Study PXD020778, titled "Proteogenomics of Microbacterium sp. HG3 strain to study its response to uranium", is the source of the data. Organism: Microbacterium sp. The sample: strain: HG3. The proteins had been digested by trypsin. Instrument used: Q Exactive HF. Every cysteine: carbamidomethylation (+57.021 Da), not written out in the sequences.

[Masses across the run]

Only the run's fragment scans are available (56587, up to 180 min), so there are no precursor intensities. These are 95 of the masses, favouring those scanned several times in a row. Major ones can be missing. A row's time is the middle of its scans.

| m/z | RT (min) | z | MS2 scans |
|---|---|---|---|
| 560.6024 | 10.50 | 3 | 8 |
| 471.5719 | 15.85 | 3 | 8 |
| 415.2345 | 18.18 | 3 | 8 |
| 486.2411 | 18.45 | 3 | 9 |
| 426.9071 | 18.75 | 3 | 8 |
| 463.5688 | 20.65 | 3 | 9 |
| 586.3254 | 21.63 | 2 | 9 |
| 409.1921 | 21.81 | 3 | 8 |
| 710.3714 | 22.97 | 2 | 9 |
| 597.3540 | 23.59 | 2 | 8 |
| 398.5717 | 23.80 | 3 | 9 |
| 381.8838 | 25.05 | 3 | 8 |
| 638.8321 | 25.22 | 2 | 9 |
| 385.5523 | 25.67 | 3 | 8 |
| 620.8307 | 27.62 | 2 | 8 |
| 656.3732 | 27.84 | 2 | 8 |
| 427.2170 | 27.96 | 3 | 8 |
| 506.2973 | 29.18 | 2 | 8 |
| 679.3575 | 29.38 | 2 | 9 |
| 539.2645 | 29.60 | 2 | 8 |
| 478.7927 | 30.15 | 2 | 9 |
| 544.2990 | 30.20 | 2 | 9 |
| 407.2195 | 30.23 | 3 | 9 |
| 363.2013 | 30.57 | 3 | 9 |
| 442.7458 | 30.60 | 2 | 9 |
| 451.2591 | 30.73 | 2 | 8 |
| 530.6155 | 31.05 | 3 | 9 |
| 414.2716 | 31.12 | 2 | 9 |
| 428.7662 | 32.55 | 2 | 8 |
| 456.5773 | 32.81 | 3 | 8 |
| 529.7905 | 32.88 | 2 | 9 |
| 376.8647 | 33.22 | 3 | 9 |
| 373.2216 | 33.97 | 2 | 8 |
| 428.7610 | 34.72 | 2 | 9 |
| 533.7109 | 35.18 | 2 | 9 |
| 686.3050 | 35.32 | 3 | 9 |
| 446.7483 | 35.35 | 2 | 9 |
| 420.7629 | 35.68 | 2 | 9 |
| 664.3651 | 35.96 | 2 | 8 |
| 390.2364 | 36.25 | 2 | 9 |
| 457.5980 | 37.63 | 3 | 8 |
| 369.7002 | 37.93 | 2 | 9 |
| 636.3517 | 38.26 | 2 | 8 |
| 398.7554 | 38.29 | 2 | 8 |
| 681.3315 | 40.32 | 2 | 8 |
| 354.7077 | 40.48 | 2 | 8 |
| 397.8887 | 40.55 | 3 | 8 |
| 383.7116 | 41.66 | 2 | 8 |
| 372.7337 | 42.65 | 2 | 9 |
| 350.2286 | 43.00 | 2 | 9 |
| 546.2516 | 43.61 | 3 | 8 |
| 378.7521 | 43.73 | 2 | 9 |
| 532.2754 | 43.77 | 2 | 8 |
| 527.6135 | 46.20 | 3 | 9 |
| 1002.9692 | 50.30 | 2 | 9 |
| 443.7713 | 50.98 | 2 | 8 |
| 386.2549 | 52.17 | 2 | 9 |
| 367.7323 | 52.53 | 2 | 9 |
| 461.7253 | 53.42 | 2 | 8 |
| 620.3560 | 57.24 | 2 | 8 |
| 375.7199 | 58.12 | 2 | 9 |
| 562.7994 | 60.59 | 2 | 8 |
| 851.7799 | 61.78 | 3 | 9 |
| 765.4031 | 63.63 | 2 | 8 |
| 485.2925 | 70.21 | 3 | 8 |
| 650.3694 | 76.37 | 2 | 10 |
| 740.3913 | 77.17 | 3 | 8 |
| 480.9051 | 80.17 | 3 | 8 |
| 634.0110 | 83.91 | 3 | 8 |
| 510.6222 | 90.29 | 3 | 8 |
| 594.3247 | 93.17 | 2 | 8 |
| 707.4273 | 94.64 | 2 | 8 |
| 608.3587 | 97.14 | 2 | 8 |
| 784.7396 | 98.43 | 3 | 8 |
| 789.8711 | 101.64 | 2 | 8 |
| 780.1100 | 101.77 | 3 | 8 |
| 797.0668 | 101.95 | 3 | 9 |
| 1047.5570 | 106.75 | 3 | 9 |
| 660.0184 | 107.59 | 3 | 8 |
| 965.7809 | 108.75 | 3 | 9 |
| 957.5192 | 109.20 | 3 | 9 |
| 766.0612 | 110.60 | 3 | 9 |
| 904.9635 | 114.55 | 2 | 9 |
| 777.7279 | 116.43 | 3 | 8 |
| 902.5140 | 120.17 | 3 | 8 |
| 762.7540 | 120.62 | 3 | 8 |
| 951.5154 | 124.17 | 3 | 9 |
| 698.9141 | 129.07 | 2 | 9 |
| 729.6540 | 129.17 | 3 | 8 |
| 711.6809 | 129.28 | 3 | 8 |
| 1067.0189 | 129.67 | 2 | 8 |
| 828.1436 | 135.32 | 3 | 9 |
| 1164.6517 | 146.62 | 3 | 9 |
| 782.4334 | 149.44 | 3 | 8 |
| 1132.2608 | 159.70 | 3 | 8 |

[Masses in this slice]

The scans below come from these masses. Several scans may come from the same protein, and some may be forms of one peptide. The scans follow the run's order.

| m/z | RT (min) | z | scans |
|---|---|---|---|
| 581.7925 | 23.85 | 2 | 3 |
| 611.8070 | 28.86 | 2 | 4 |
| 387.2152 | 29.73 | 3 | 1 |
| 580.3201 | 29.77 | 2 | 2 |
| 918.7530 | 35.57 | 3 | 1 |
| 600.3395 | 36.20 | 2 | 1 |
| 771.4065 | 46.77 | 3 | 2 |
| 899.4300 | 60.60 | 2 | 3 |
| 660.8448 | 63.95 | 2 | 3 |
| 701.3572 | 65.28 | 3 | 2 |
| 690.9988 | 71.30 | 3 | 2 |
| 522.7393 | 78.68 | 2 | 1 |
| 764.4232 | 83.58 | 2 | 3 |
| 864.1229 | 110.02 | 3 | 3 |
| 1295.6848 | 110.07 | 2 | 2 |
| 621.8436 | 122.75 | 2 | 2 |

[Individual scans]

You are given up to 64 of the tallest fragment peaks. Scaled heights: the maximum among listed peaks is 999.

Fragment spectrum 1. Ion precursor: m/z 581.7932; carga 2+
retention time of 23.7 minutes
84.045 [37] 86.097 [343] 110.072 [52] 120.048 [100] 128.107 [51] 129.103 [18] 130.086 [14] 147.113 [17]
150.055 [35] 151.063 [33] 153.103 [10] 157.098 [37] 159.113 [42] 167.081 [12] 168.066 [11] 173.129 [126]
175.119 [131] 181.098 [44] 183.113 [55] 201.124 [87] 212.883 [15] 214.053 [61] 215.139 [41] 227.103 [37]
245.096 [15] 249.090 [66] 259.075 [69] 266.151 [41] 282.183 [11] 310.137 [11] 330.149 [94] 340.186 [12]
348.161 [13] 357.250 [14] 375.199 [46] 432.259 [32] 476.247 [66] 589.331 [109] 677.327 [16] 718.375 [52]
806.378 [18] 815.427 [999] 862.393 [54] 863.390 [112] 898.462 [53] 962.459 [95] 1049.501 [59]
Peak annotations: {"y1 +R": 175.119, "y3 +AE": 375.199, "y4 +T": 476.247, "y5 +L": 589.331, "y6 +E": 718.375, "y7 +P": 815.427, "y8 +M[Oxidation]": 962.459, "b2 +VT": 201.124, "b3 +M[Oxidation]": 348.161, "y8-CH4SO": 898.462, "b2-H2O": 183.113, "b3-H2O": 330.149, "a2": 173.129, "internal LT": 215.139, "internal PE": 227.103, "internal M[Oxidation]P": 245.096, "internal TM[Oxidation]": 249.090, "internal PEL": 340.186, "immonium E-H2O": 84.045, "immonium L/I": 86.097}
Ranking: {"VTM[Oxidation]PELTAER": "secure, 99%"}
From: Ribosome recycling factor (frr, A0ACD4B1T8, Microbacterium maritypicum)

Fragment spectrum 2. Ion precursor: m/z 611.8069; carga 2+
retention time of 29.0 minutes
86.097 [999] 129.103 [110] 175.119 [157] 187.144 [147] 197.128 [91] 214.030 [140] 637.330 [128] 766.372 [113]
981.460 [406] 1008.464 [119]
Peak annotations: {"y1 +R": 175.119, "y5": 637.330, "y6 +E": 766.372, "y8 +SQ": 981.460, "immonium L/I": 86.097}
Ranking: {"AGLSQEEVAYR": "probable, 90%"}

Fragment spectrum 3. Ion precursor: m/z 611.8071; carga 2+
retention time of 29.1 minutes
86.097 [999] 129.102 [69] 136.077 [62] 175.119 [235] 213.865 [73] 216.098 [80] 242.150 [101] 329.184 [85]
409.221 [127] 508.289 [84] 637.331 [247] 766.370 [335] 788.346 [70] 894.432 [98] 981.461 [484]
Same precursor as scan 2 and at about the same time. The peaks in common include scan 2's y1, y5, y6 and y8.
Peak annotations: {"y1 +R": 175.119, "y3 +AY": 409.221, "y4 +V": 508.289, "y5 +E": 637.331, "y6 +E": 766.370, "y7 +Q": 894.432, "y8 +S": 981.461, "b3 +AGL": 242.150, "b4 +S": 329.184, "internal SQ": 216.098, "immonium L/I": 86.097, "immonium Y": 136.077}
Ranking: {"AGLSQEEVAYR": "secure, 99%"}

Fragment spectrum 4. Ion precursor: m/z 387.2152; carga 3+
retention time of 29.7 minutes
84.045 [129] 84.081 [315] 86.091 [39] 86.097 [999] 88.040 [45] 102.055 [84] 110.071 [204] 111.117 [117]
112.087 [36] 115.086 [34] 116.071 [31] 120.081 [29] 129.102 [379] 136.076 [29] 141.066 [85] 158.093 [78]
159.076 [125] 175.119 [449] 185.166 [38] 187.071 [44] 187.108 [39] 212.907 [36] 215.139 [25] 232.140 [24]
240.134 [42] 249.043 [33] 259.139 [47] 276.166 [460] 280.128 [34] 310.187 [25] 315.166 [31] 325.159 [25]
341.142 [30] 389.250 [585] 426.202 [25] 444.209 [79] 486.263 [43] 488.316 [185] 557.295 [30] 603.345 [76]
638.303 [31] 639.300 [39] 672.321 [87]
Peak annotations: {"y1 +R": 175.119, "y2 +T": 276.166, "y3 +L": 389.250, "y4 +V": 488.316, "y5 +D": 603.345, "b2 +GE": 187.071, "b3 +K": 315.166, "b4 +E": 444.209, "b5 +L": 557.295, "b6 +D": 672.321, "y1-NH3": 158.093, "y2-NH3": 259.139, "b4-H2O": 426.202, "a2": 159.076, "internal LT": 215.139, "immonium E-H2O": 84.045, "immonium K-NH3": 84.081, "immonium L/I": 86.097, "immonium D": 88.040, "immonium E": 102.055, "immonium R-NH3": 112.087}
Ranking: {"GEKELDVLTR": "secure, 99%"}
From: Ribosome recycling factor (frr, A0ACD4B1T8, Microbacterium maritypicum)

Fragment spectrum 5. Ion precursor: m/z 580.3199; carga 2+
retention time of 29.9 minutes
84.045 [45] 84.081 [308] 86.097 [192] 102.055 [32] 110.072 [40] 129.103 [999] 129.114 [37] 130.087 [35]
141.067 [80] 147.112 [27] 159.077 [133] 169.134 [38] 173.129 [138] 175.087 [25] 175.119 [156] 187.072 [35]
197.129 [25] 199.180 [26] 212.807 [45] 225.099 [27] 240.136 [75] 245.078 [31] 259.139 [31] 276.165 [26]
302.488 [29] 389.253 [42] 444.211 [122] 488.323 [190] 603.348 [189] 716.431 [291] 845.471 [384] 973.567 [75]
Same neutral mass as scan 4, at another charge and at about the same time. The peaks in common include that scan's b2, b4, y1, y2, y3, y4 and y5.
Peak annotations: {"y1 +R": 175.119, "y2 +T": 276.165, "y3 +L": 389.253, "y4 +V": 488.323, "y5 +D": 603.348, "y6 +L": 716.431, "y7 +E": 845.471, "y8 +K": 973.567, "b2 +GE": 187.072, "b4 +KE": 444.211, "y2-NH3": 259.139, "a2": 159.077, "immonium E-H2O": 84.045, "immonium K-NH3": 84.081, "immonium L/I": 86.097, "immonium E": 102.055, "immonium R": 129.114}
Ranking: {"GEKELDVLTR": "secure, 99%"}
From: Ribosome recycling factor (frr, A0ACD4B1T8, Microbacterium maritypicum)

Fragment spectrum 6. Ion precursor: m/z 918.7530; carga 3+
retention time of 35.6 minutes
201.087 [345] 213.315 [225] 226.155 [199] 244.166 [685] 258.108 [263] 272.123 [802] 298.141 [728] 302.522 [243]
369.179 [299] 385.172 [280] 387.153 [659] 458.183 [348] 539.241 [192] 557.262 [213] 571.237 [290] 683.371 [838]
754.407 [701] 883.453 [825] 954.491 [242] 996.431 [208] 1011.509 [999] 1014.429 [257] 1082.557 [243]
Peak annotations: no assignments
Ranking: not identified
Several fragments fit a peptide of similar m/z: ADAEAPSAETAPAEASDSAGAEAPAEAAPK, charge 3, m/z 918.42; its peaks: y2 244.166, b3 258.108, b4 387.153, y7 683.371, y8 754.407, y9 883.453, y10 954.491, y11 1011.509

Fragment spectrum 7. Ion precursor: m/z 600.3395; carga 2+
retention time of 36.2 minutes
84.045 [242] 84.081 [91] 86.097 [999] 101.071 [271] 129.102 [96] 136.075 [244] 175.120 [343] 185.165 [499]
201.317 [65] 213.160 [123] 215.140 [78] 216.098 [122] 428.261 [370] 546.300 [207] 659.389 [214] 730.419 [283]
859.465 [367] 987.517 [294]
Peak annotations: {"y1 +R": 175.120, "y5": 546.300, "y6 +L": 659.389, "y7 +A": 730.419, "y8 +E": 859.465, "y9 +Q": 987.517, "b2 +IV": 213.160, "a2": 185.165, "immonium E-H2O": 84.045, "immonium L/I": 86.097, "immonium Q": 101.071}
Ranking: {"IVQEALSNAVR": "secure, 99%"}
From: histidine kinase (F6W70_09310, A0AAD4A0F2, Microbacterium maritypicum)

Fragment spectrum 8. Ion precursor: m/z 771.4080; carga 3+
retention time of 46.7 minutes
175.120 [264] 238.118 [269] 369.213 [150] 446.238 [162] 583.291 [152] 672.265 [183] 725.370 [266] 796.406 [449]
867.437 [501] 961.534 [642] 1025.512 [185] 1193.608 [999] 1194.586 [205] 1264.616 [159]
Peak annotations: {"y1 +R": 175.120, "y4 +AAE": 446.238, "y5 +H": 583.291, "y7 +AA": 725.370, "y8 +A": 796.406, "y9 +A": 867.437, "y11 +SA": 1025.512, "y13 +PA": 1193.608, "y14 +A": 1264.616, "b3-H2O": 238.118, "internal PTVA": 369.213}
Ranking: {"SAPPTTPVPTVAPASAAAAAHAAER": "probable, 90%"}

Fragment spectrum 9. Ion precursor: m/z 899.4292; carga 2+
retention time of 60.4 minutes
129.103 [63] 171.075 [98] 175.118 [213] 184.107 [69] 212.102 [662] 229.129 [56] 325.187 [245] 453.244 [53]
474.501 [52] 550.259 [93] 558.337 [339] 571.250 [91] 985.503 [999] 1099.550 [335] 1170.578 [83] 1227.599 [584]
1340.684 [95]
Peak annotations: {"y1 +R": 175.118, "y5": 558.337, "y9": 985.503, "y10 +N": 1099.550, "y11 +A": 1170.578, "y12 +G": 1227.599, "y13 +L": 1340.684, "b5": 571.250, "internal PN-CO": 184.107, "internal PN": 212.102, "internal PNL": 325.187, "internal PNLGA": 453.244}
Ranking: {"DMPNLGANPTNDGNLVR": "probable, 90%"}
From: Ribosome recycling factor (frr, A0ACD4B1T8, Microbacterium maritypicum)

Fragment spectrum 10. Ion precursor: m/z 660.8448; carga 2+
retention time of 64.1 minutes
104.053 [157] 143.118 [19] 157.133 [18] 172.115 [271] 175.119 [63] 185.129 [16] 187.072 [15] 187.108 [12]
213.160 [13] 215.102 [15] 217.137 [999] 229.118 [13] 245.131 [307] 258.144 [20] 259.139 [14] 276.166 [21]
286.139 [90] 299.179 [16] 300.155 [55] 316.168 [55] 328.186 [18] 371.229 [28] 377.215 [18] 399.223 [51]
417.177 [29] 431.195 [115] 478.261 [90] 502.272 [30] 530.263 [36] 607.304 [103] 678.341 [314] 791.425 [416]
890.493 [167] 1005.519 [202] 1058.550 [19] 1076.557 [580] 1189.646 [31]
Peak annotations: {"y1 +R": 175.119, "y2 +T": 276.166, "y3 +T": 377.215, "y4 +T": 478.261, "y5 +E": 607.304, "y6 +A": 678.341, "y7 +L": 791.425, "y8 +V": 890.493, "y9 +D": 1005.519, "y10 +A": 1076.557, "y11 +I": 1189.646, "b2 +MI": 245.131, "b3 +A": 316.168, "b4 +D": 431.195, "b5 +V": 530.263, "y2-NH3": 259.139, "y10-H2O": 1058.550, "a2": 217.137, "a5": 502.272, "internal IA-CO": 157.133, "internal IA": 185.129, "internal AD": 187.072, "internal DV-CO": 187.108, "internal VL": 213.160, "internal DV": 215.102, "internal ADV": 286.139, "internal IAD": 300.155, "internal DVL": 328.186, "internal IADV": 399.223, "immonium M": 104.053}
Ranking: {"MIADVLAETTTR": "secure, 99%"}
From: Ribosome recycling factor (frr, A0ACD4B1T8, Microbacterium maritypicum)

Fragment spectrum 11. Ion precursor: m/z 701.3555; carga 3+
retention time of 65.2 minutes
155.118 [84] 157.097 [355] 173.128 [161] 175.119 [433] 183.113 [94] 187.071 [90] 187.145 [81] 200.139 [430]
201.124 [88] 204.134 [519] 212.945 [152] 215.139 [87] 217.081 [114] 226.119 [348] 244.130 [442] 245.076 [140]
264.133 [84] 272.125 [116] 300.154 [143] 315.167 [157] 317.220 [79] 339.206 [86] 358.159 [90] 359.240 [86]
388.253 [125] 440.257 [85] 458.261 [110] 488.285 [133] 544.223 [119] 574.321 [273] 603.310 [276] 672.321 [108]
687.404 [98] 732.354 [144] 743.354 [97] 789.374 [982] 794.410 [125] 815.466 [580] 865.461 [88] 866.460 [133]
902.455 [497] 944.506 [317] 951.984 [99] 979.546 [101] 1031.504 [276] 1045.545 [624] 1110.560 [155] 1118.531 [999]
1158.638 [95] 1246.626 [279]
Peak annotations: {"y1 +R": 175.119, "y3 +IA": 359.240, "y4 +E": 488.285, "y5 +D": 603.310, "y6 +E": 732.354, "y7 +G": 789.374, "y8 +L": 902.455, "y9 +E": 1031.504, "y10 +S": 1118.531, "y11 +K": 1246.626, "b2 +AK": 200.139, "b3 +D": 315.167, "b6 +ELD": 672.321, "b7 +A": 743.354, "b2-NH3": 183.113, "internal DA": 187.071, "internal SE": 217.081, "internal DE": 245.076, "internal LDA": 300.154, "internal DEL": 358.159}
Ranking: {"AKDELDALKSELGEDEIAR": "probable, 90%"}
From: Ribosome recycling factor (frr, A0ACD4B1T8, Microbacterium maritypicum)
Likely co-fragmented peptide: GVSLTEGALGEAIGK, charge 2, m/z 701.38; its peaks: b2 157.097, y2 204.134, b3 244.130, y3 317.220, y4 388.253, b5 458.261, y6 574.321, y7 687.404, y9 815.466, y10 944.506, y12 1158.638

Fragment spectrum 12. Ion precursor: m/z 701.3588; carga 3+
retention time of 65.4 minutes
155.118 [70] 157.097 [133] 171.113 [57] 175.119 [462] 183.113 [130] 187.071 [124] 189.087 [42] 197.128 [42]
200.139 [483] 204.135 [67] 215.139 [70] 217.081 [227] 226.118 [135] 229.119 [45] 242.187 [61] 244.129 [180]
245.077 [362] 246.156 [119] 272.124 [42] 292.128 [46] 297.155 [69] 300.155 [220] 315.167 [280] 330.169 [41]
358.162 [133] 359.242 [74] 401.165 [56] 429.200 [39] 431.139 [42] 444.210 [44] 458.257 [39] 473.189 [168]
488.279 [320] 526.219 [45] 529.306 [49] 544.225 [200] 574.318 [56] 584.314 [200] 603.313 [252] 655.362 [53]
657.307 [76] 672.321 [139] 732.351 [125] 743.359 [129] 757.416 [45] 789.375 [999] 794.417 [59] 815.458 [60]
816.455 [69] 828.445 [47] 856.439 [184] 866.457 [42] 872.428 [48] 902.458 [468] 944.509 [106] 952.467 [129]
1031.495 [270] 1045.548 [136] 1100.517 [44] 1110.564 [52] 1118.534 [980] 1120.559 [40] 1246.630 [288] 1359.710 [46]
The same precursor as scan 11 and at about the same time. Recurring here: scan 11's y4, y5, y6, y7, y8, y9, y10 and y11.
Peak annotations: {"y1 +R": 175.119, "y2 +A": 246.156, "y3 +I": 359.242, "y4 +E": 488.279, "y5 +D": 603.313, "y6 +E": 732.351, "y7 +G": 789.375, "y8 +L": 902.458, "y9 +E": 1031.495, "y10 +S": 1118.534, "y11 +K": 1246.630, "y12 +L": 1359.710, "b2 +AK": 200.139, "b3 +D": 315.167, "b4 +E": 444.210, "b6 +LD": 672.321, "b7 +A": 743.359, "b8 +L": 856.439, "b16²⁺": 872.428, "y6-NH3²⁺": 358.162, "y10-H2O": 1100.517, "b2-NH3": 183.113, "b3-H2O": 297.155, "internal LG": 171.113, "internal DA": 187.071, "internal SE-CO": 189.087, "internal SE": 217.081, "internal LD": 229.119, "internal LK": 242.187, "internal DE": 245.077, "internal LDA": 300.155, "internal ELDA": 429.200, "internal GEDE": 431.139, "internal DELD": 473.189}
Ranking: {"AKDELDALKSELGEDEIAR": "secure, 99%"}
From: Ribosome recycling factor (frr, A0ACD4B1T8, Microbacterium maritypicum)
Likely co-fragmented peptide: GVSLTEGALGEAIGK, charge 2, m/z 701.38; its peaks: b2 157.097, y2 204.135, b3 244.129, y6 574.318, y9 815.458, b9 828.445, y10 944.509, y11 1045.548

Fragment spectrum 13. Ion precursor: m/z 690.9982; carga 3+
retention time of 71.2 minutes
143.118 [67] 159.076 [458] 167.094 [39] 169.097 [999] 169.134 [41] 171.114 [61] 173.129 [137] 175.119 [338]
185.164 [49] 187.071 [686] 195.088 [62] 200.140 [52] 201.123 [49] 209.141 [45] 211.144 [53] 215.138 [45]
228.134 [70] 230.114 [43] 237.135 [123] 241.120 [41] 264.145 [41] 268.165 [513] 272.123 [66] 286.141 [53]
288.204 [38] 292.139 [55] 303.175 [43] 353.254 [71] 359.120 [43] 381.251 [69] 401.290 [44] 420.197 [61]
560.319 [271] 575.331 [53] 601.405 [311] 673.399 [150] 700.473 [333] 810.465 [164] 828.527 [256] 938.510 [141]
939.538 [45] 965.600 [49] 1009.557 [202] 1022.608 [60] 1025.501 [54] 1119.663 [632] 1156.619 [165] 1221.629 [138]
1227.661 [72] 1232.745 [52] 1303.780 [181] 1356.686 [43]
Peak annotations: {"y1 +R": 175.119, "y2 +Q": 303.175, "y5 +GSI": 560.319, "y6 +L": 673.399, "y7 +H": 810.465, "y8 +Q": 938.510, "y9 +A": 1009.557, "y10 +F": 1156.619, "y11 +A": 1227.661, "y12 +E": 1356.686, "b2 +DA": 187.071, "b3 +V": 286.141, "a2": 159.076, "internal AVG": 228.134, "internal VGD": 272.123, "internal GDAD": 359.120}
Ranking: {"DAVGDADAEAFAQHLGSIQR": "secure, 99%"}

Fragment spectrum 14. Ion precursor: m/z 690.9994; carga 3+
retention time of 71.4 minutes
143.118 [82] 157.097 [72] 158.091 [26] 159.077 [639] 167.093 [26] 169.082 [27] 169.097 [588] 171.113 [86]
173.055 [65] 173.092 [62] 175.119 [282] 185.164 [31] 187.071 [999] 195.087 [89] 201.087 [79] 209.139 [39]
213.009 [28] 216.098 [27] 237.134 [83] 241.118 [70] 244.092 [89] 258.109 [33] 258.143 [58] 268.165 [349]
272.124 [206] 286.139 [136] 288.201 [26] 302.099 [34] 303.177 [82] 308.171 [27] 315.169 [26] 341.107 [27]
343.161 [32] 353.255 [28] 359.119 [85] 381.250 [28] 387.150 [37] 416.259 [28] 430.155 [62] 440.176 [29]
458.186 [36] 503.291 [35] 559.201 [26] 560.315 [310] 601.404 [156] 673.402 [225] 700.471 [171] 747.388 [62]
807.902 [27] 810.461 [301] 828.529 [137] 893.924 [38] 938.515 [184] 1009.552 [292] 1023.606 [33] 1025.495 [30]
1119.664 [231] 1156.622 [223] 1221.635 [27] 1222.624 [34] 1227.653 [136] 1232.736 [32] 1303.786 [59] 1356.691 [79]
Same precursor as scan 13 and at about the same time. The peaks in common include that scan's y5, y6, y7, y8, y9, y10, y11 and y12.
Peak annotations: {"y1 +R": 175.119, "y2 +Q": 303.177, "y3 +I": 416.259, "y4 +S": 503.291, "y5 +G": 560.315, "y6 +L": 673.402, "y7 +H": 810.461, "y8 +Q": 938.515, "y9 +A": 1009.552, "y10 +F": 1156.622, "y11 +A": 1227.653, "y12 +E": 1356.691, "b2 +DA": 187.071, "b3 +V": 286.139, "b4 +G": 343.161, "b5 +D": 458.186, "y1-NH3": 158.091, "b5-H2O": 440.176, "a2": 159.077, "a3": 258.143, "a4": 315.169, "internal AV-CO": 143.118, "internal VG": 157.097, "internal AV": 171.113, "internal GD": 173.055, "internal AE-CO": 173.092, "internal AE": 201.087, "internal GDA": 244.092, "internal ADA": 258.109, "internal VGD": 272.124, "internal DAD": 302.099, "internal HLG": 308.171, "internal GDAD": 359.119, "internal ADAE": 387.150}
Ranking: {"DAVGDADAEAFAQHLGSIQR": "secure, 99%"}

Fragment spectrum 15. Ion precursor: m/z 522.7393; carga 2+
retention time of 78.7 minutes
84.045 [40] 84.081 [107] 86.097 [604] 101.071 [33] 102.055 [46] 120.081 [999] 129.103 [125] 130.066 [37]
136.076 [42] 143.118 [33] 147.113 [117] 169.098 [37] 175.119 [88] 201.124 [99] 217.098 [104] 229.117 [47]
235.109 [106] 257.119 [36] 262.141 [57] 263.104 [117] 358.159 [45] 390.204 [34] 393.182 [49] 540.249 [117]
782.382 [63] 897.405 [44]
Peak annotations: {"y1 +K": 147.113, "y2 +D": 262.141, "y3 +M": 393.182, "y4 +F": 540.249, "y6 +LE": 782.382, "y7 +D": 897.405, "b2 +FD": 263.104, "y1-H2O": 129.103, "a2": 235.109, "internal DL-CO": 201.124, "internal DL": 229.117, "internal LEF": 390.204, "immonium E-H2O": 84.045, "immonium K-NH3": 84.081, "immonium L/I": 86.097, "immonium E": 102.055, "immonium F": 120.081}
Ranking: {"FDLEFMDK": "secure, 99%"}

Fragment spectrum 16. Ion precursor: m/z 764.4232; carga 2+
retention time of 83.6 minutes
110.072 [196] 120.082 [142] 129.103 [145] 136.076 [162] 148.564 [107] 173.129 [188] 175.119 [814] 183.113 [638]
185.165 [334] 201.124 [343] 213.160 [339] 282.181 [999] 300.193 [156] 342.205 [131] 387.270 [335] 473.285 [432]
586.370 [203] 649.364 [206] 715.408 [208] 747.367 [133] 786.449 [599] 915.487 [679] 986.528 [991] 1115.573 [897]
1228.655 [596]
Peak annotations: {"y1 +R": 175.119, "y5": 473.285, "y6 +L": 586.370, "y7 +E": 715.408, "y8 +A": 786.449, "y9 +E": 915.487, "y10 +A": 986.528, "y11 +E": 1115.573, "y12 +L": 1228.655, "b2 +VT": 201.124, "b3 +V": 300.193, "b2-H2O": 183.113, "b3-H2O": 282.181, "a2": 173.129, "internal VL-CO": 185.165, "internal VL": 213.160, "internal VLE": 342.205}
Ranking: {"VTVLEAEAELGGAIR": "secure, 99%"}

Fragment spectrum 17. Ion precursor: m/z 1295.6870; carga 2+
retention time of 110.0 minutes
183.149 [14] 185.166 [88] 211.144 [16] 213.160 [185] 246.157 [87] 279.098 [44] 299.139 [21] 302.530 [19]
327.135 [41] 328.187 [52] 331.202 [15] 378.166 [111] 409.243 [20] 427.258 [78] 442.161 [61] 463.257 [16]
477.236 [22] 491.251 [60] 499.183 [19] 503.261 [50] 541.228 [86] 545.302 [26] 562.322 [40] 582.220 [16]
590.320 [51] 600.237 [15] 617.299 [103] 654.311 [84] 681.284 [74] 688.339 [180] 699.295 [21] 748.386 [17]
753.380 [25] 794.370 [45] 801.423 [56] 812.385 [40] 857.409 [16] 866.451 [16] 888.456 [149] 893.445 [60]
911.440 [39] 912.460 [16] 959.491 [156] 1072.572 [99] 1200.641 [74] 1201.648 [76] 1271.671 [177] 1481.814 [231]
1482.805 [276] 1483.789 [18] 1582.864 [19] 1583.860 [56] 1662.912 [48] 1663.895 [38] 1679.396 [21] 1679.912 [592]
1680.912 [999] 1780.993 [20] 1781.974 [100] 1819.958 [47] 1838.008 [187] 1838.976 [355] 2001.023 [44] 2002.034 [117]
Peak annotations: {"y2 +AR": 246.157, "y4 +QE": 503.261, "y5 +N": 617.299, "y6 +A": 688.339, "y7 +L": 801.423, "y8 +S": 888.456, "y9 +A": 959.491, "y10 +L": 1072.572, "y11 +Q": 1200.641, "y12 +A": 1271.671, "y14 +PI": 1481.814, "y15 +T": 1582.864, "y16 +P": 1679.912, "y18 +GT": 1838.008, "y19 +Y": 2001.023, "b2 +VL": 213.160, "b4 +VD": 427.258, "b5 +Y": 590.320, "b6 +Y": 753.380, "b8 +GT": 911.440, "y16-NH3": 1662.912, "y18-H2O": 1819.958, "b4-H2O": 409.243, "b8-H2O": 893.445, "a2": 185.166, "a5": 562.322, "internal PI-CO": 183.149, "internal PI": 211.144, "internal DY": 279.098, "internal YY-CO": 299.139, "internal YY": 327.135, "internal LVD": 328.187, "internal VDY": 378.166, "internal DYY": 442.161, "internal LVDY": 491.251, "internal DYYG": 499.183, "internal VDYY": 541.228, "y11 iso1": 1201.648, "y14 iso1": 1482.805, "y16 iso1": 1680.912}
Ranking: {"VLVDYYGTPTPIAQLASLANQEAR": "probable, 90%"}
From: Ribosome recycling factor (frr, A0ACD4B1T8, Microbacterium maritypicum)

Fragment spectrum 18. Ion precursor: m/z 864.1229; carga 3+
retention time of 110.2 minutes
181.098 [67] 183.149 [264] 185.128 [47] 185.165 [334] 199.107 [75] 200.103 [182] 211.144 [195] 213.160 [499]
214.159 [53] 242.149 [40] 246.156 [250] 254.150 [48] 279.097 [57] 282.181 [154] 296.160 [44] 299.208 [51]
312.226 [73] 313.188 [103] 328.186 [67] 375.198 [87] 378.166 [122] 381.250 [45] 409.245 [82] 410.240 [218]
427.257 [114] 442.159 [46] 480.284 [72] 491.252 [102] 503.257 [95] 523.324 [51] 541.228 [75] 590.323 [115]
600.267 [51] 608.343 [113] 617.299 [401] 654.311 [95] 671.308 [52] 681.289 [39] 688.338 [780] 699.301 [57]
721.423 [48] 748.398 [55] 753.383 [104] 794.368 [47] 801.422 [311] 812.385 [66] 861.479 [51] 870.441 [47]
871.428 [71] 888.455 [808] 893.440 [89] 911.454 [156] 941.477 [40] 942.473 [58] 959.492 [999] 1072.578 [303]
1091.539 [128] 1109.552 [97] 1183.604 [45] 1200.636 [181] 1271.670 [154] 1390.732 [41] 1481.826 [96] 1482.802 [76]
Same neutral mass as scan 17, in a different charge state and at about the same time. Shared peaks include scan 17's y5, y6, y7, y8, y9, y10, y11 and y12.
Peak annotations: {"y2 +AR": 246.156, "y3 +E": 375.198, "y4 +Q": 503.257, "y5 +N": 617.299, "y6 +A": 688.338, "y7 +L": 801.422, "y8 +S": 888.455, "y9 +A": 959.492, "y10 +L": 1072.578, "y11 +Q": 1200.636, "y12 +A": 1271.670, "b2 +VL": 213.160, "b3 +V": 312.226, "b4 +D": 427.257, "b5 +Y": 590.323, "b6 +Y": 753.383, "b8 +GT": 911.454, "b10 +PT": 1109.552, "b13 +PIA": 1390.732, "y6-NH3": 671.308, "y8-H2O": 870.441, "y8-NH3": 871.428, "y9-H2O": 941.477, "y9-NH3": 942.473, "y11-NH3": 1183.604, "b4-H2O": 409.245, "b8-H2O": 893.440, "b10-H2O": 1091.539, "a2": 185.165, "internal TP-H2O": 181.098, "internal PI-CO": 183.149, "internal IA": 185.128, "internal TP": 199.107, "internal AQ": 200.103, "internal PI": 211.144, "internal QL": 242.149, "internal DY": 279.097, "internal PIA": 282.181, "internal PTP": 296.160, "internal IAQ": 313.188, "internal LVD": 328.186, "internal VDY": 378.166, "internal PIAQ": 410.240, "internal DYY": 442.159, "internal PTPIA": 480.284, "internal LVDY": 491.252, "internal PIAQL": 523.324, "internal VDYY": 541.228, "internal PTPIAQ": 608.343}
Ranking: {"VLVDYYGTPTPIAQLASLANQEAR": "secure, 99%"}
From: Ribosome recycling factor (frr, A0ACD4B1T8, Microbacterium maritypicum)

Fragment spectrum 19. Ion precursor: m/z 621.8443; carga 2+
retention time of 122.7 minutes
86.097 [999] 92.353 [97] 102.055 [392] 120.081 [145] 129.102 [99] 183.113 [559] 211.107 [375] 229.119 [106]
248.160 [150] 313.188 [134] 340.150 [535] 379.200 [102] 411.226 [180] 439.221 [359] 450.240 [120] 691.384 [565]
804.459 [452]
Peak annotations: {"y2 +TK": 248.160, "y3 +M": 379.200, "y4 +A": 450.240, "y6 +LQ": 691.384, "y7 +I": 804.459, "b2 +[Gln->pyro-Glu]-QV": 211.107, "b3 +E": 340.150, "b4 +V": 439.221, "y1-H2O": 129.102, "a2": 183.113, "a4": 411.226, "internal VE": 229.119, "internal LQA": 313.188, "immonium L/I": 86.097, "immonium E": 102.055}
Ranking: {"[Gln->pyro-Glu]-QVEVILQAMTK": "secure, 99%"}

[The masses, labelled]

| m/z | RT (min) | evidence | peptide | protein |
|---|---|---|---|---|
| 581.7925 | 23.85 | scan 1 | VTM[Oxidation]PELTAER | frr |
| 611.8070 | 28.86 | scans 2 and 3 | AGLSQEEVAYR | - |
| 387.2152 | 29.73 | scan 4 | GEKELDVLTR | frr |
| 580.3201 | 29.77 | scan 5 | GEKELDVLTR | frr |
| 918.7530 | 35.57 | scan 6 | unknown | - |
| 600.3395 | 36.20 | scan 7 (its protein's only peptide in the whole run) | IVQEALSNAVR | histidine kinase (A0AAD4A0F2) (rests on one peptide) |
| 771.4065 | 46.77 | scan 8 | SAPPTTPVPTVAPASAAAAAHAAER | - |
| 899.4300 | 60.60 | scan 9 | DMPNLGANPTNDGNLVR | frr |
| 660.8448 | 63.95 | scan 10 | MIADVLAETTTR | frr |
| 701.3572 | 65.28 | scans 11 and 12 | AKDELDALKSELGEDEIAR | frr |
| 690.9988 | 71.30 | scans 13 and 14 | DAVGDADAEAFAQHLGSIQR | - |
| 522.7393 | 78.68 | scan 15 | FDLEFMDK | - |
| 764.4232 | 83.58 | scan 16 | VTVLEAEAELGGAIR | - |
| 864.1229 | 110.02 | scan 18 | VLVDYYGTPTPIAQLASLANQEAR | frr |
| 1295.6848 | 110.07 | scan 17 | VLVDYYGTPTPIAQLASLANQEAR | frr |
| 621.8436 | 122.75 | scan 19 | [Gln->pyro-Glu]-QVEVILQAMTK | - |

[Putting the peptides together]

- Scans 1, 4, 5, 9, 10, 11, 12, 17 and 18: 6 peptides of Ribosome recycling factor (frr, A0ACD4B1T8, Microbacterium maritypicum). These scans cover residues 1-12, 40-63, 84-110 and 136-164 of its 184 residues.